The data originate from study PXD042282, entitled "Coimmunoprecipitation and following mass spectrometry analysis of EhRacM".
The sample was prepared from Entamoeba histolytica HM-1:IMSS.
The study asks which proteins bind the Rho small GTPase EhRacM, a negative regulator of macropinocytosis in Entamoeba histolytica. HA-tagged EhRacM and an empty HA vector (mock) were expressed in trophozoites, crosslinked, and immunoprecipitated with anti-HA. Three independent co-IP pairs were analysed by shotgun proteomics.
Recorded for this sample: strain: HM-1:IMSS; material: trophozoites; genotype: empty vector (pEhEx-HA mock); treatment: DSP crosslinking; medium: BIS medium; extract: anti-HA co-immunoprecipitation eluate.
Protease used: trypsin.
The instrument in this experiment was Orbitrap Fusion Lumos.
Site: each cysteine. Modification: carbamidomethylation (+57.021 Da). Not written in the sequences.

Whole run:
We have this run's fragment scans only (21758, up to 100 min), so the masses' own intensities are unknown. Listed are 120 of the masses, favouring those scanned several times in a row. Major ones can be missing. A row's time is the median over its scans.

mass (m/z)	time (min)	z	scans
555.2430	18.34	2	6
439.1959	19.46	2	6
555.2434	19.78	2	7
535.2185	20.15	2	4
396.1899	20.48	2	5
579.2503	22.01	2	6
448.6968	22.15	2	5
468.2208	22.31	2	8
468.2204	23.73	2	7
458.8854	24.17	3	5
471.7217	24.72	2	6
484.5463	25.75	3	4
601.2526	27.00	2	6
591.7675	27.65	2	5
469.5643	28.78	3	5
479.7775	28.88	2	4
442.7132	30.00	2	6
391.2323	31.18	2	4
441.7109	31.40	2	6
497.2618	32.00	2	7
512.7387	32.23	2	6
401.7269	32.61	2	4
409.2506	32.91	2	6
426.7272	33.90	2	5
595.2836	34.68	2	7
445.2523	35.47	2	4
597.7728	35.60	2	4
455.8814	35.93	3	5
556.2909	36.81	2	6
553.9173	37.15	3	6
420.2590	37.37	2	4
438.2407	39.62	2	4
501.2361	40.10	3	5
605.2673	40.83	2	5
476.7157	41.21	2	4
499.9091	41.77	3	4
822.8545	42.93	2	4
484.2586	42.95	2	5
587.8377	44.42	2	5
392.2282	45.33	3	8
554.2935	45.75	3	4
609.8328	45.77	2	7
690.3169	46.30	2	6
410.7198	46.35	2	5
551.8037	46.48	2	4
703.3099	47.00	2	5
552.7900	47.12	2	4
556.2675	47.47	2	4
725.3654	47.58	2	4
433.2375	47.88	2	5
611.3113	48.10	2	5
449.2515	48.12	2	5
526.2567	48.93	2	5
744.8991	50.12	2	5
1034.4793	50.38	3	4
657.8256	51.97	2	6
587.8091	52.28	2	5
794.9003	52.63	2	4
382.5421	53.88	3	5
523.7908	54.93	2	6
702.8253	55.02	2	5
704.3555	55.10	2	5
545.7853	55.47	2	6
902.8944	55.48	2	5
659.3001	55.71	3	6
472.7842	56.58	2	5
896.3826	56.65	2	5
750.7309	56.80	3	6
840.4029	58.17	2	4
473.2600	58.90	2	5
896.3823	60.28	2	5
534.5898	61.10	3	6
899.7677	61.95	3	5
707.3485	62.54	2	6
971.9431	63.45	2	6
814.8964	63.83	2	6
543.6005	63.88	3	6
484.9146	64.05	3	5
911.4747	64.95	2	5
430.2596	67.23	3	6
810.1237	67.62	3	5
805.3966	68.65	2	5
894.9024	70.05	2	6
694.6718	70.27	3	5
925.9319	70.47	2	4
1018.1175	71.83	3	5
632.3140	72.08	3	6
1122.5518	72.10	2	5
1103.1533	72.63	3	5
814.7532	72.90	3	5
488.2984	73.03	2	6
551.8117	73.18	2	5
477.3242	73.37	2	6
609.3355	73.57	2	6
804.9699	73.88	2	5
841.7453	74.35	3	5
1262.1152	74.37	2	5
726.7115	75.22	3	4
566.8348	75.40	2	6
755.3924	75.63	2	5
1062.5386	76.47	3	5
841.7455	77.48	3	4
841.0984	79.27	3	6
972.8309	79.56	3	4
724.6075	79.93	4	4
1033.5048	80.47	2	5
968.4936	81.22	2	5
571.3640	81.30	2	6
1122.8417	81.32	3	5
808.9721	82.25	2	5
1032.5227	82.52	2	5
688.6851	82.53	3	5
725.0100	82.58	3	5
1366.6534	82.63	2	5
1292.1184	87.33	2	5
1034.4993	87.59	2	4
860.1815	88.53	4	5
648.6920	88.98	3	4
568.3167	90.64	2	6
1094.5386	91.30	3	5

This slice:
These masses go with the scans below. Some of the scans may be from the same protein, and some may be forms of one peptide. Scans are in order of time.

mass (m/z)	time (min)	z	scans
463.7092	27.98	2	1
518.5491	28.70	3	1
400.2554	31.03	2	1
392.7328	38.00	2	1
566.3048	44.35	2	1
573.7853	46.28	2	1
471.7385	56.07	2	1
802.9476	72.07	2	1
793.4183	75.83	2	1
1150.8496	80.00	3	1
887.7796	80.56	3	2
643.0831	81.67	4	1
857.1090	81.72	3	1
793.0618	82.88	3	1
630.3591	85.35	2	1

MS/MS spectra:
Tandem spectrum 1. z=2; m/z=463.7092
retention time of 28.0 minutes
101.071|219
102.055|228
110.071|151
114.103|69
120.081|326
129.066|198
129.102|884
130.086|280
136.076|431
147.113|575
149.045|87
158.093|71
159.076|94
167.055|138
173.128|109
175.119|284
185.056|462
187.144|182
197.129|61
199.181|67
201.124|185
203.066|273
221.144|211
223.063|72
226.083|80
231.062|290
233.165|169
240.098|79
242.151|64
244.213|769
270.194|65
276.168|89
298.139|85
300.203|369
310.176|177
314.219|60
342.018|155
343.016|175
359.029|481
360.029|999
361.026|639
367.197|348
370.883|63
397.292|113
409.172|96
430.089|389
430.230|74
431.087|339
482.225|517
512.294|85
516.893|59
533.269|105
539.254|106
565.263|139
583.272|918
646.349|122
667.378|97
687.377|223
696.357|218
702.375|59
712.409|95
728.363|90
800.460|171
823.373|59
Putative IDs:
1) DDITN[+0.9840]GYK [almost certain, 99%]
What each peak is:
| m/z | ion |
|---|---|
| 129.102 | y1-H2O |
| 130.086 | y1-NH3 |
| 136.076 | immonium Y |
| 147.113 | y1 |
| 203.066 | a2 |
| 231.062 | b2 |
| 310.176 | y2 |
| 367.197 | y3 |
| 482.225 | y4 |
| 565.263 | y5-H2O |
| 583.272 | y5 |
| 696.357 | y6 |

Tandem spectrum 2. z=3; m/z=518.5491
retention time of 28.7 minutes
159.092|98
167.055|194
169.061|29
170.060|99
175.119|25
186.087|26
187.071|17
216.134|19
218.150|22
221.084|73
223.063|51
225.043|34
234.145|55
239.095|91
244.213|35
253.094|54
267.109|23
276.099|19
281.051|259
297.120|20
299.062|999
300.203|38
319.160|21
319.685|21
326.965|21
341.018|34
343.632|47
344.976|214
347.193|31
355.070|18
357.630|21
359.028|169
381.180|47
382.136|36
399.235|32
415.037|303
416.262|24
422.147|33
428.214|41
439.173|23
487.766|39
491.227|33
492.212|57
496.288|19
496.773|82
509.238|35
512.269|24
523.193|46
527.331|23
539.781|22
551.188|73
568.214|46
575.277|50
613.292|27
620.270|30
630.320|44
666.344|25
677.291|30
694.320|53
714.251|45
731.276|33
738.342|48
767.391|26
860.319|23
Putative IDs:
1) WDHEYEGQQM[+15.9949]SK [highly likely, 90%]
What each peak is:
| m/z | ion |
|---|---|
| 159.092 | immonium W |
| 216.134 | y2-H2O |
| 234.145 | y2 |
| 381.180 | y3 |
| 439.173 | b3 |
| 491.227 | y4-H2O |
| 492.212 | y4-NH3 |
| 509.238 | y4 |
| 568.214 | b4 |
| 620.270 | y5-NH3 |
| 630.320 | y6-CH4SO |
| 677.291 | y6-NH3 |
| 694.320 | y6 |
| 731.276 | b5 |
| 860.319 | b6 |

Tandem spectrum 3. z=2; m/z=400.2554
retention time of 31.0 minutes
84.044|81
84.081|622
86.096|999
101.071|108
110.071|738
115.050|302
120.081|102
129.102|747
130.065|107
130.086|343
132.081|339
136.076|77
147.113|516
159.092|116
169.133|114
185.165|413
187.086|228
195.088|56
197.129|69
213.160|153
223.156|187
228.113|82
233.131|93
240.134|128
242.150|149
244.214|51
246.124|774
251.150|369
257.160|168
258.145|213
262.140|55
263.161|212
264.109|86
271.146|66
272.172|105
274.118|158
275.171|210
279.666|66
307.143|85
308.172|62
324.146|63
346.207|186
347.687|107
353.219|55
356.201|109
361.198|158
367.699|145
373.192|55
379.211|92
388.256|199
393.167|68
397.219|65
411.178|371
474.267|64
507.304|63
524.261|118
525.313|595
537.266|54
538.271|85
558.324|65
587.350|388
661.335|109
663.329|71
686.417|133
Putative IDs:
1) IVLQAQK [almost certain, 99%]
What each peak is:
| m/z | ion |
|---|---|
| 84.044 | immonium Q-NH3 |
| 84.081 | immonium K-NH3 |
| 86.096 | immonium L/I |
| 101.071 | immonium Q |
| 129.102 | y1-H2O |
| 130.086 | y1-NH3 |
| 147.113 | y1 |
| 185.165 | a2 |
| 213.160 | b2 |
| 257.160 | y2-H2O |
| 258.145 | y2-NH3 |
| 275.171 | y2 |
| 346.207 | y3 |
| 474.267 | y4 |
| 587.350 | y5 |
| 686.417 | y6 |

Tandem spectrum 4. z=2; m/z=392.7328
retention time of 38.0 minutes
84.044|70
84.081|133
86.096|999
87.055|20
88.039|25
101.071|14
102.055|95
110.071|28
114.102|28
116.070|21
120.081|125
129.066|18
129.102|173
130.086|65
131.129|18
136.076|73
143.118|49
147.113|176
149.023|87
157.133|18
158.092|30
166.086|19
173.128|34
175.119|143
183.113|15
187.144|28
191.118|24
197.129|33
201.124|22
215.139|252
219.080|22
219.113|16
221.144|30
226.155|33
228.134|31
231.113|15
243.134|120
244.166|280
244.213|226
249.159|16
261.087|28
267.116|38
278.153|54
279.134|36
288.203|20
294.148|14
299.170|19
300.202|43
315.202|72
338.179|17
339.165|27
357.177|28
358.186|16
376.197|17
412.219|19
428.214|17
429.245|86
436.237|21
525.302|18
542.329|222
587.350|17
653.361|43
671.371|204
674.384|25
Putative IDs:
1) LEINAPK [almost certain, 99%]
What each peak is:
| m/z | ion |
|---|---|
| 84.044 | immonium E-H2O |
| 84.081 | immonium K-NH3 |
| 86.096 | immonium L/I |
| 87.055 | immonium N |
| 102.055 | immonium E |
| 129.102 | y1-H2O |
| 130.086 | y1-NH3 |
| 147.113 | y1 |
| 215.139 | a2 |
| 226.155 | y2-H2O |
| 228.134 | IN internal |
| 243.134 | b2 |
| 244.166 | y2 |
| 299.170 | INA internal |
| 315.202 | y3 |
| 339.165 | EIN-H2O internal |
| 357.177 | EIN internal |
| 412.219 | y4-NH3 |
| 428.214 | EINA internal |
| 429.245 | y4 |
| 525.302 | y5-NH3 |
| 542.329 | y5 |
| 653.361 | y6-H2O |
| 671.371 | y6 |

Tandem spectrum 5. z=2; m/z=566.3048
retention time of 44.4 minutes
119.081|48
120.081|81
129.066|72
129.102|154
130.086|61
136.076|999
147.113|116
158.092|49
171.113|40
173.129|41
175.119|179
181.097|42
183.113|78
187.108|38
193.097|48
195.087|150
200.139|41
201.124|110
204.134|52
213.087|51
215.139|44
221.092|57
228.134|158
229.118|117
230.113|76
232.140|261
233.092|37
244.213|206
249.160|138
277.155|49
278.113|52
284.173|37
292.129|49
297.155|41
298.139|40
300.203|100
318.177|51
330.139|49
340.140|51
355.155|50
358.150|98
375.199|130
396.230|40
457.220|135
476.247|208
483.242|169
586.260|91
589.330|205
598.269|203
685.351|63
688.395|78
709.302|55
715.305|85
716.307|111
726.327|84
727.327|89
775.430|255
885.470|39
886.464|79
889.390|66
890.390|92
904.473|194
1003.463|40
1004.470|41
Putative IDs:
1) GAVESVLTGNGK [almost certain, 99%]
What each peak is:
| m/z | ion |
|---|---|
| 129.066 | b2 |
| 129.102 | y1-H2O |
| 130.086 | y1-NH3 |
| 147.113 | y1 |
| 187.108 | y2-NH3 |
| 200.139 | a3 |
| 204.134 | y2 |
| 228.134 | b3 |
| 318.177 | y3 |
| 330.139 | TGNG internal |
| 375.199 | y4 |
| 476.247 | y5 |
| 589.330 | y6 |
| 688.395 | y7 |
| 775.430 | y8 |
| 886.464 | y9-H2O |
| 904.473 | y9 |

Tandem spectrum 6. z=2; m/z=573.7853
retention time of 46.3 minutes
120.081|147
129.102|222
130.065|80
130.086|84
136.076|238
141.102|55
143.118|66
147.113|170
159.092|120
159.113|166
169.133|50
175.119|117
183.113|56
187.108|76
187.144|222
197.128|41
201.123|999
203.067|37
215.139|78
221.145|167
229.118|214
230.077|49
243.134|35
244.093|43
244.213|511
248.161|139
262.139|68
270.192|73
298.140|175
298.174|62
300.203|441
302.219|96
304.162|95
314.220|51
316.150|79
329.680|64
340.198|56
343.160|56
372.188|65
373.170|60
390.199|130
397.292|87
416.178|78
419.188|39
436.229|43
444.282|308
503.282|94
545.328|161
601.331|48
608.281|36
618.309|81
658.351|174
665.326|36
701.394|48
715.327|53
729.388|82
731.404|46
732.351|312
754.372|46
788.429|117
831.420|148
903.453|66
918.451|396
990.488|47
Putative IDs:
1) DLSVNDIQDK [almost certain, 99%]
What each peak is:
| m/z | ion |
|---|---|
| 129.102 | y1-H2O |
| 130.086 | y1-NH3 |
| 147.113 | y1 |
| 201.123 | a2 |
| 229.118 | b2 |
| 262.139 | y2 |
| 298.140 | b3-H2O |
| 316.150 | b3 |
| 343.160 | NDI internal |
| 372.188 | y3-H2O |
| 373.170 | y3-NH3 |
| 390.199 | y3 |
| 416.178 | SVND internal |
| 503.282 | y4 |
| 618.309 | y5 |
| 715.327 | y6-NH3 |
| 732.351 | y6 |
| 831.420 | y7 |
| 918.451 | y8 |

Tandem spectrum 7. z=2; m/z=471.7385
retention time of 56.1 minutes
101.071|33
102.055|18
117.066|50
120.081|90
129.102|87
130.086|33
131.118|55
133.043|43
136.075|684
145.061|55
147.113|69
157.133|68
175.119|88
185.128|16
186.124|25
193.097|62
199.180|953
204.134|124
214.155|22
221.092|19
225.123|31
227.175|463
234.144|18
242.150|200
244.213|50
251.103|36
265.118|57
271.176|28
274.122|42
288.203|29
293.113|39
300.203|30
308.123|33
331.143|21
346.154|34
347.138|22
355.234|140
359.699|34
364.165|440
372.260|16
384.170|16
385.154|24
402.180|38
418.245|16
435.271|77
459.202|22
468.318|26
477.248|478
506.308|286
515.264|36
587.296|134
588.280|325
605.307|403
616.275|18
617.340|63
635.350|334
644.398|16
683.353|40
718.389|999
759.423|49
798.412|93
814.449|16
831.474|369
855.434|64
Putative IDs:
1) SGYEAFLR [almost certain, 99%]
What each peak is:
| m/z | ion |
|---|---|
| 102.055 | immonium E |
| 117.066 | a2 |
| 120.081 | immonium F |
| 136.075 | immonium Y |
| 145.061 | b2 |
| 175.119 | y1 |
| 271.176 | y2-NH3 |
| 288.203 | y2 |
| 308.123 | b3 |
| 418.245 | y3-NH3 |
| 435.271 | y3 |
| 506.308 | y4 |
| 617.340 | y5-H2O |
| 635.350 | y5 |
| 798.412 | y6 |
| 855.434 | y7 |

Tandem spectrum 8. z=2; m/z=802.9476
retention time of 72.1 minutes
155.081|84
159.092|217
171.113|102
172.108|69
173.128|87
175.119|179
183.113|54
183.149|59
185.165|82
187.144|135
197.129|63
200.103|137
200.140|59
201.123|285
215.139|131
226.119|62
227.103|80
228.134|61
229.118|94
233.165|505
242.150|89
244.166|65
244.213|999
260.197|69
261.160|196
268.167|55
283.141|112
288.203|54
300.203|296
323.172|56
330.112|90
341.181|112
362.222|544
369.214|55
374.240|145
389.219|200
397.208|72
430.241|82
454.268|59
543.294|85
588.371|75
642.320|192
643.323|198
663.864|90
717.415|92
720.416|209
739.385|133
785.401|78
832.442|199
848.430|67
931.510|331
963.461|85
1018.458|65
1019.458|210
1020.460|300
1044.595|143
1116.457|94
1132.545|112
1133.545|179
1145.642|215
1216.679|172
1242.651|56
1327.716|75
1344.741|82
Putative IDs:
1) FIQATIVDETINIK [almost certain, 99%]
What each peak is:
| m/z | ion |
|---|---|
| 233.165 | a2 |
| 260.197 | y2 |
| 261.160 | b2 |
| 374.240 | y3 |
| 389.219 | b3 |
| 543.294 | b5-H2O |
| 588.371 | y5 |
| 663.864 | y12-H2O²⁺ |
| 717.415 | y6 |
| 720.416 | y13-H2O²⁺ |
| 832.442 | y7 |
| 931.510 | y8 |
| 1044.595 | y9 |
| 1145.642 | y10 |
| 1216.679 | y11 |
| 1327.716 | y12-NH3 |
| 1344.741 | y12 |

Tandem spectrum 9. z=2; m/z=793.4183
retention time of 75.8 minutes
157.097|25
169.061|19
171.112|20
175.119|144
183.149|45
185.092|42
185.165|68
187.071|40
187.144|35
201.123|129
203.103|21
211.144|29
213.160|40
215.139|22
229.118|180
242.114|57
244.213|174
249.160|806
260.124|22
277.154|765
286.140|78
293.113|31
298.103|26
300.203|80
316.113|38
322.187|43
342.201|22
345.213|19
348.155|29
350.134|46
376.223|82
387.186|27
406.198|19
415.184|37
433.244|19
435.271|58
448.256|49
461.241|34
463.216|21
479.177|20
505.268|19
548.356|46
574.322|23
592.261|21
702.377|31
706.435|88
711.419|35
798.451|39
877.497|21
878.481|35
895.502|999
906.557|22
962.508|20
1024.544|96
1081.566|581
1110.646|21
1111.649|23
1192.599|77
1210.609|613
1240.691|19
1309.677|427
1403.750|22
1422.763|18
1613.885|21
Putative IDs:
1) YLVEGEPSYILFR [almost certain, 99%]
What each peak is:
| m/z | ion |
|---|---|
| 157.097 | PS-CO internal |
| 169.061 | EG-H2O internal |
| 175.119 | y1 |
| 185.092 | PS internal |
| 185.165 | LV-CO internal |
| 187.071 | EG internal |
| 201.123 | VE-CO internal |
| 213.160 | LV internal |
| 229.118 | VE internal |
| 249.160 | a2 |
| 277.154 | b2 |
| 286.140 | VEG internal |
| 298.103 | EGE-H2O internal |
| 316.113 | EGE internal |
| 322.187 | y2 |
| 342.201 | LVE internal |
| 348.155 | PSY internal |
| 376.223 | b3 |
| 415.184 | VEGE internal |
| 435.271 | y3 |
| 448.256 | y7²⁺ |
| 461.241 | PSYI internal |
| 505.268 | b4 |
| 548.356 | y4 |
| 574.322 | PSYIL internal |
| 711.419 | y5 |
| 798.451 | y6 |
| 877.497 | y7-H2O |
| 878.481 | y7-NH3 |
| 895.502 | y7 |
| 1024.544 | y8 |
| 1081.566 | y9 |
| 1192.599 | y10-H2O |
| 1210.609 | y10 |
| 1309.677 | y11 |
| 1422.763 | y12 |

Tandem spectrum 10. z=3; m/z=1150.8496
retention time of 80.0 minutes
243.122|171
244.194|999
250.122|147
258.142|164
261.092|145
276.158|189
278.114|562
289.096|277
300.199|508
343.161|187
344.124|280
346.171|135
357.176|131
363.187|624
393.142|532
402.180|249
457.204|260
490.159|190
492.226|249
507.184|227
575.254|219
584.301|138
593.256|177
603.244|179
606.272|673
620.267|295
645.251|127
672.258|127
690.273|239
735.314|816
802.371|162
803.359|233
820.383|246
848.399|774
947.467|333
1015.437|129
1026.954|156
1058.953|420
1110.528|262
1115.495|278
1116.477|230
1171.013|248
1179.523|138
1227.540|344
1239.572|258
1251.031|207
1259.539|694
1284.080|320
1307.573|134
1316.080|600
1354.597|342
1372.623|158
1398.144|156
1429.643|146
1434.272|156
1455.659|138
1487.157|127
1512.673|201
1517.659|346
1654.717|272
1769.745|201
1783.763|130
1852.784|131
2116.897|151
Putative IDs:
1) SIYNDNLLCQLSLM[+15.9949]DHYDEYVIENESEK [almost certain, 99%]
What each peak is:
| m/z | ion |
|---|---|
| 258.142 | y2-H2O |
| 276.158 | y2 |
| 278.114 | YN internal |
| 289.096 | CQ internal |
| 343.161 | DNL internal |
| 357.176 | IEN internal |
| 363.187 | y3 |
| 393.142 | YND internal |
| 402.180 | LCQ internal |
| 457.204 | NDNL internal |
| 492.226 | y4 |
| 507.184 | YNDN internal |
| 593.256 | b5 |
| 606.272 | y5 |
| 690.273 | b6-NH3 |
| 735.314 | y6 |
| 802.371 | b7-H2O |
| 803.359 | b7-NH3 |
| 820.383 | b7 |
| 848.399 | y7 |
| 947.467 | y8 |
| 1015.437 | y16²⁺ |
| 1026.954 | y17-CH4SO²⁺ |
| 1058.953 | y17²⁺ |
| 1110.528 | y9 |
| 1115.495 | y18²⁺ |
| 1171.013 | b19²⁺ |
| 1179.523 | y19²⁺ |
| 1227.540 | y20-CH4SO²⁺ |
| 1239.572 | y10 |
| 1251.031 | y20-NH3²⁺ |
| 1259.539 | y20²⁺ |
| 1284.080 | y21-CH4SO²⁺ |
| 1307.573 | y21-NH3²⁺ |
| 1316.080 | y21²⁺ |
| 1354.597 | y11 |
| 1372.623 | y22²⁺ |
| 1429.643 | y23²⁺ |
| 1487.157 | y24²⁺ |
| 1517.659 | y12 |
| 1654.717 | y13 |
| 1769.745 | y14 |
| 1852.784 | y15-CH4SO |
| 2116.897 | y17 |

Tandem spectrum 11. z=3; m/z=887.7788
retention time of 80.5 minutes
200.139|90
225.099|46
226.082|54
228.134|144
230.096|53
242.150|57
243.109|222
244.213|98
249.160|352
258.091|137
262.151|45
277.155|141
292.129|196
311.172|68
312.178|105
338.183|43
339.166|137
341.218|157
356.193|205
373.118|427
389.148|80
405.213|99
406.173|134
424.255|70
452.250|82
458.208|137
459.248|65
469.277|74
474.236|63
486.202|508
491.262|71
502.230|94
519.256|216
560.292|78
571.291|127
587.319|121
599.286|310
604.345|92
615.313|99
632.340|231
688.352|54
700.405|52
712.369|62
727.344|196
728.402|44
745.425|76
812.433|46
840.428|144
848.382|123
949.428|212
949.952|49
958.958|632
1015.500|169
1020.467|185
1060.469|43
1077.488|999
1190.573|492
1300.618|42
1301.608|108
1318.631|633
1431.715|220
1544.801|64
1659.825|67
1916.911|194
Putative IDs:
1) IYQNLLPCDLIQLGATCQTFHR [almost certain, 99%]
What each peak is:
| m/z | ion |
|---|---|
| 200.139 | NL-CO internal |
| 228.134 | NL internal |
| 230.096 | PC-CO internal |
| 242.150 | IQ internal |
| 243.109 | QN internal |
| 249.160 | a2 |
| 258.091 | PC internal |
| 277.155 | b2 |
| 292.129 | YQ internal |
| 312.178 | y2 |
| 341.218 | NLL internal |
| 356.193 | QNL internal |
| 373.118 | PCD internal |
| 389.148 | CDL internal |
| 405.213 | b3 |
| 406.173 | YQN internal |
| 459.248 | y3 |
| 469.277 | QNLL internal |
| 486.202 | LPCD internal |
| 491.262 | a4 |
| 502.230 | b4-NH3 |
| 519.256 | b4 |
| 560.292 | y4 |
| 599.286 | PCDLI internal |
| 604.345 | a5 |
| 615.313 | b5-NH3 |
| 632.340 | b5 |
| 688.352 | y5 |
| 727.344 | PCDLIQ internal |
| 728.402 | b6-NH3 |
| 745.425 | b6 |
| 848.382 | y6 |
| 949.428 | y7 |
| 949.952 | y16-H2O²⁺ |
| 958.958 | y16²⁺ |
| 1015.500 | y17²⁺ |
| 1020.467 | y8 |
| 1060.469 | y9-NH3 |
| 1077.488 | y9 |
| 1190.573 | y10 |
| 1300.618 | y11-H2O |
| 1301.608 | y11-NH3 |
| 1318.631 | y11 |
| 1431.715 | y12 |
| 1544.801 | y13 |
| 1659.825 | y14 |
| 1916.911 | y16 |

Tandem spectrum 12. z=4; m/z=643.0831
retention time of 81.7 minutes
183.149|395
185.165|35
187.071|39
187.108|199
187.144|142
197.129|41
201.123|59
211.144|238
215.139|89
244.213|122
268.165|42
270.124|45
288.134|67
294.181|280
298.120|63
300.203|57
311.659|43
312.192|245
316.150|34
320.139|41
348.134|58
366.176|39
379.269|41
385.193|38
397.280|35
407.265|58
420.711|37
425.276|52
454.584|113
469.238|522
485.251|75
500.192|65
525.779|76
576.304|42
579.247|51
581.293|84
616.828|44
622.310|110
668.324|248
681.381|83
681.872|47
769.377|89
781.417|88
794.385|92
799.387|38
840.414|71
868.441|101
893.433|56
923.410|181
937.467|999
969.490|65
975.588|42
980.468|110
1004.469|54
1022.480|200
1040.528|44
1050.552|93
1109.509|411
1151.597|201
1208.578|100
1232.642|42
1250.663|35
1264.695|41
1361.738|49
Putative IDs:
1) SVEIDHLGEEVPLTLPAFHFYR [almost certain, 99%]
What each peak is:
| m/z | ion |
|---|---|
| 183.149 | PL-CO internal |
| 187.071 | GE internal |
| 187.108 | b2 |
| 187.144 | LT-CO internal |
| 197.129 | VP internal |
| 211.144 | PL internal |
| 215.139 | LT internal |
| 294.181 | PLT-H2O internal |
| 311.659 | y4²⁺ |
| 312.192 | PLT internal |
| 316.150 | b3 |
| 366.176 | IDH internal |
| 385.193 | y5²⁺ |
| 420.711 | y6²⁺ |
| 425.276 | PLTL internal |
| 454.584 | y11³⁺ |
| 469.238 | y7²⁺ |
| 485.251 | y3 |
| 525.779 | y8²⁺ |
| 576.304 | y9²⁺ |
| 622.310 | y4 |
| 769.377 | y5 |
| 840.414 | y6 |
| 937.467 | y7 |
| 980.468 | b9 |
| 1050.552 | y8 |
| 1109.509 | b10 |
| 1151.597 | y9 |
| 1208.578 | b11 |
| 1232.642 | y21-H2O²⁺ |
| 1264.695 | y10 |
| 1361.738 | y11 |

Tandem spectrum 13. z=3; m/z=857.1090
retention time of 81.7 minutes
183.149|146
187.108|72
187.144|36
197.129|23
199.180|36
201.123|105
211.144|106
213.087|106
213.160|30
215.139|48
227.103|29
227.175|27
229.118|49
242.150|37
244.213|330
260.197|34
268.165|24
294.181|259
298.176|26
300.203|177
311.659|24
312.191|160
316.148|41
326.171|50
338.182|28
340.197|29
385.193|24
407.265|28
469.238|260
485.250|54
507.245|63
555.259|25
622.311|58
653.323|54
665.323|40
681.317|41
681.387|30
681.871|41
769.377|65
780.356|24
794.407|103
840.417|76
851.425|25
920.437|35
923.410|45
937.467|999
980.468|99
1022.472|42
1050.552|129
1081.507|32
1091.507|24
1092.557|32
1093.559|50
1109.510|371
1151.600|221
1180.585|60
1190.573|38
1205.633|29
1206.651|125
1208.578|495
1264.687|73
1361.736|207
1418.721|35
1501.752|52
The same neutral mass as scan 12, at another charge and at about the same time. The peaks in common include that scan's y5²⁺, y6, y7, y7²⁺, y8, y9, y10 and y11.
Putative IDs:
1) SVEIDHLGEEVPLTLPAFHFYR [almost certain, 99%]
What each peak is:
| m/z | ion |
|---|---|
| 183.149 | PL-CO internal |
| 187.108 | b2 |
| 187.144 | LT-CO internal |
| 197.129 | VP internal |
| 201.123 | VE-CO internal |
| 211.144 | PL internal |
| 215.139 | LT internal |
| 229.118 | VE internal |
| 294.181 | PLT-H2O internal |
| 311.659 | y4²⁺ |
| 312.191 | PLT internal |
| 316.148 | b3 |
| 326.171 | EVP internal |
| 338.182 | y2 |
| 385.193 | y5²⁺ |
| 469.238 | y7²⁺ |
| 485.250 | y3 |
| 555.259 | b10²⁺ |
| 622.311 | y4 |
| 653.323 | b12²⁺ |
| 681.317 | b6 |
| 769.377 | y5 |
| 794.407 | b7 |
| 840.417 | y6 |
| 851.425 | b8 |
| 920.437 | y7-NH3 |
| 937.467 | y7 |
| 980.468 | b9 |
| 1050.552 | y8 |
| 1091.507 | b10-H2O |
| 1109.510 | b10 |
| 1151.600 | y9 |
| 1180.585 | a11 |
| 1190.573 | b11-H2O |
| 1208.578 | b11 |
| 1264.687 | y10 |
| 1361.736 | y11 |
| 1418.721 | b13 |
| 1501.752 | b14-H2O |

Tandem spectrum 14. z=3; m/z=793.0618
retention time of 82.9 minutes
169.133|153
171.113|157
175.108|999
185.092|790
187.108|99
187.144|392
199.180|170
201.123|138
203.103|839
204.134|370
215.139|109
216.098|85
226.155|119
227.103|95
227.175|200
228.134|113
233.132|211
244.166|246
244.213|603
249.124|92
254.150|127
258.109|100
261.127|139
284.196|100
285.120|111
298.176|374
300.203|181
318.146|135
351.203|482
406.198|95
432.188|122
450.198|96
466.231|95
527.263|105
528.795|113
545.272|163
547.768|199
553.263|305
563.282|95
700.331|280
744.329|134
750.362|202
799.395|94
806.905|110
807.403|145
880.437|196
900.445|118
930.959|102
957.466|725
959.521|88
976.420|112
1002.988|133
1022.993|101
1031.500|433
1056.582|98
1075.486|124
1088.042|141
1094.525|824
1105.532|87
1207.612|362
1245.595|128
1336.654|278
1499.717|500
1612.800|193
Putative IDs:
1) TTLGGSTFLYEIHGTVFSDFGK [almost certain, 99%]
What each peak is:
| m/z | ion |
|---|---|
| 171.113 | LG internal |
| 175.108 | a2 |
| 185.092 | b2-H2O |
| 187.108 | y2-NH3 |
| 187.144 | TL-CO internal |
| 201.123 | TV internal |
| 203.103 | b2 |
| 204.134 | y2 |
| 215.139 | TL internal |
| 228.134 | LGG internal |
| 249.124 | TF internal |
| 298.176 | b3-H2O |
| 351.203 | y3 |
| 406.198 | LYE internal |
| 466.231 | y4 |
| 547.768 | y10²⁺ |
| 553.263 | y5 |
| 700.331 | y6 |
| 750.362 | y13²⁺ |
| 799.395 | y7 |
| 806.905 | y14²⁺ |
| 807.403 | y14²⁺ 13C |
| 880.437 | y15²⁺ |
| 900.445 | y8 |
| 930.959 | y16²⁺ |
| 957.466 | y9 |
| 1002.988 | y18²⁺ |
| 1022.993 | y19-NH3²⁺ |
| 1031.500 | y19²⁺ |
| 1088.042 | y20²⁺ |
| 1094.525 | y10 |
| 1207.612 | y11 |
| 1336.654 | y12 |
| 1499.717 | y13 |
| 1612.800 | y14 |

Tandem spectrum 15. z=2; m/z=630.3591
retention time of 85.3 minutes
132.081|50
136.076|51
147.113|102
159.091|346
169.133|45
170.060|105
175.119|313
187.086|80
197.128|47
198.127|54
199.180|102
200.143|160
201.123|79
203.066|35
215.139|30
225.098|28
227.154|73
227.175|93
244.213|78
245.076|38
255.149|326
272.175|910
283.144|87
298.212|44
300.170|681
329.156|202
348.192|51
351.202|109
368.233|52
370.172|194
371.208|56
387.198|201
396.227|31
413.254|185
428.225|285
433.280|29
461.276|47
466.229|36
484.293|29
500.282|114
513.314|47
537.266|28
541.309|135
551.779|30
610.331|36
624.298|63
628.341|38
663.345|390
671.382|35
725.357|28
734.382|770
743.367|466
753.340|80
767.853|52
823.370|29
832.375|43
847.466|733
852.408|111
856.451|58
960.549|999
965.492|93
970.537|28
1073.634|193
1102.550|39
Putative IDs:
1) WLLLAYIPDR [almost certain, 98%]
What each peak is:
| m/z | ion |
|---|---|
| 136.076 | immonium Y |
| 159.091 | immonium W |
| 175.119 | y1 |
| 199.180 | LL-CO internal |
| 227.175 | LL internal |
| 272.175 | a2 |
| 298.212 | LLA internal |
| 300.170 | b2 |
| 348.192 | LAY internal |
| 370.172 | y3-NH3 |
| 387.198 | y3 |
| 413.254 | b3 |
| 461.276 | LLAY internal |
| 500.282 | y4 |
| 663.345 | y5 |
| 734.382 | y6 |
| 847.466 | y7 |
| 960.549 | y8 |
| 1073.634 | y9 |

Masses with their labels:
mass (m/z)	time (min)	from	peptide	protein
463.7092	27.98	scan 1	DDITN[+0.9840]GYK	Twinfilin (C4LVP4)
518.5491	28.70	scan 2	WDHEYEGQQM[+15.9949]SK	Twinfilin (C4LVP4)
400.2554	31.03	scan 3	IVLQAQK	Twinfilin (C4LVP4)
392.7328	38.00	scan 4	LEINAPK	Twinfilin (C4LVP4)
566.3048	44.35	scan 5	GAVESVLTGNGK	Twinfilin (C4LVP4)
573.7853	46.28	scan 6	DLSVNDIQDK	Twinfilin (C4LVP4)
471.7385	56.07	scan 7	SGYEAFLR	Twinfilin (C4LVP4)
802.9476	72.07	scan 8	FIQATIVDETINIK	Twinfilin (C4LVP4)
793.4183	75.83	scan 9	YLVEGEPSYILFR	Twinfilin (C4LVP4)
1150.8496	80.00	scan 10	SIYNDNLLCQLSLM[+15.9949]DHYDEYVIENESEK	F-box domain containing membrane protein, putative (C4LWF3)
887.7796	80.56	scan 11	IYQNLLPCDLIQLGATCQTFHR	F-box domain containing membrane protein, putative (C4LWF3)
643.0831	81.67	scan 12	SVEIDHLGEEVPLTLPAFHFYR	Twinfilin (C4LVP4)
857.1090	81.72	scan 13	SVEIDHLGEEVPLTLPAFHFYR	Twinfilin (C4LVP4)
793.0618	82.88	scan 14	TTLGGSTFLYEIHGTVFSDFGK	Twinfilin (C4LVP4)
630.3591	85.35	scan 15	WLLLAYIPDR	Twinfilin (C4LVP4)

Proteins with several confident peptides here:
- Scans 1, 2, 3, 4, 5, 6, 7, 8, 9, 12, 13, 14 and 15: 12 peptides of Twinfilin (EHI_186770, C4LVP4). These scans cover residues 28-41, 60-72, 77-94, 112-141, 217-257, 287-298 and 304-320 of its 343 residues.
- Scans 10 and 11: 2 peptides of F-box domain containing membrane protein, putative (EHI_096400, C4LWF3). These scans cover residues 14-63 of its 325 residues.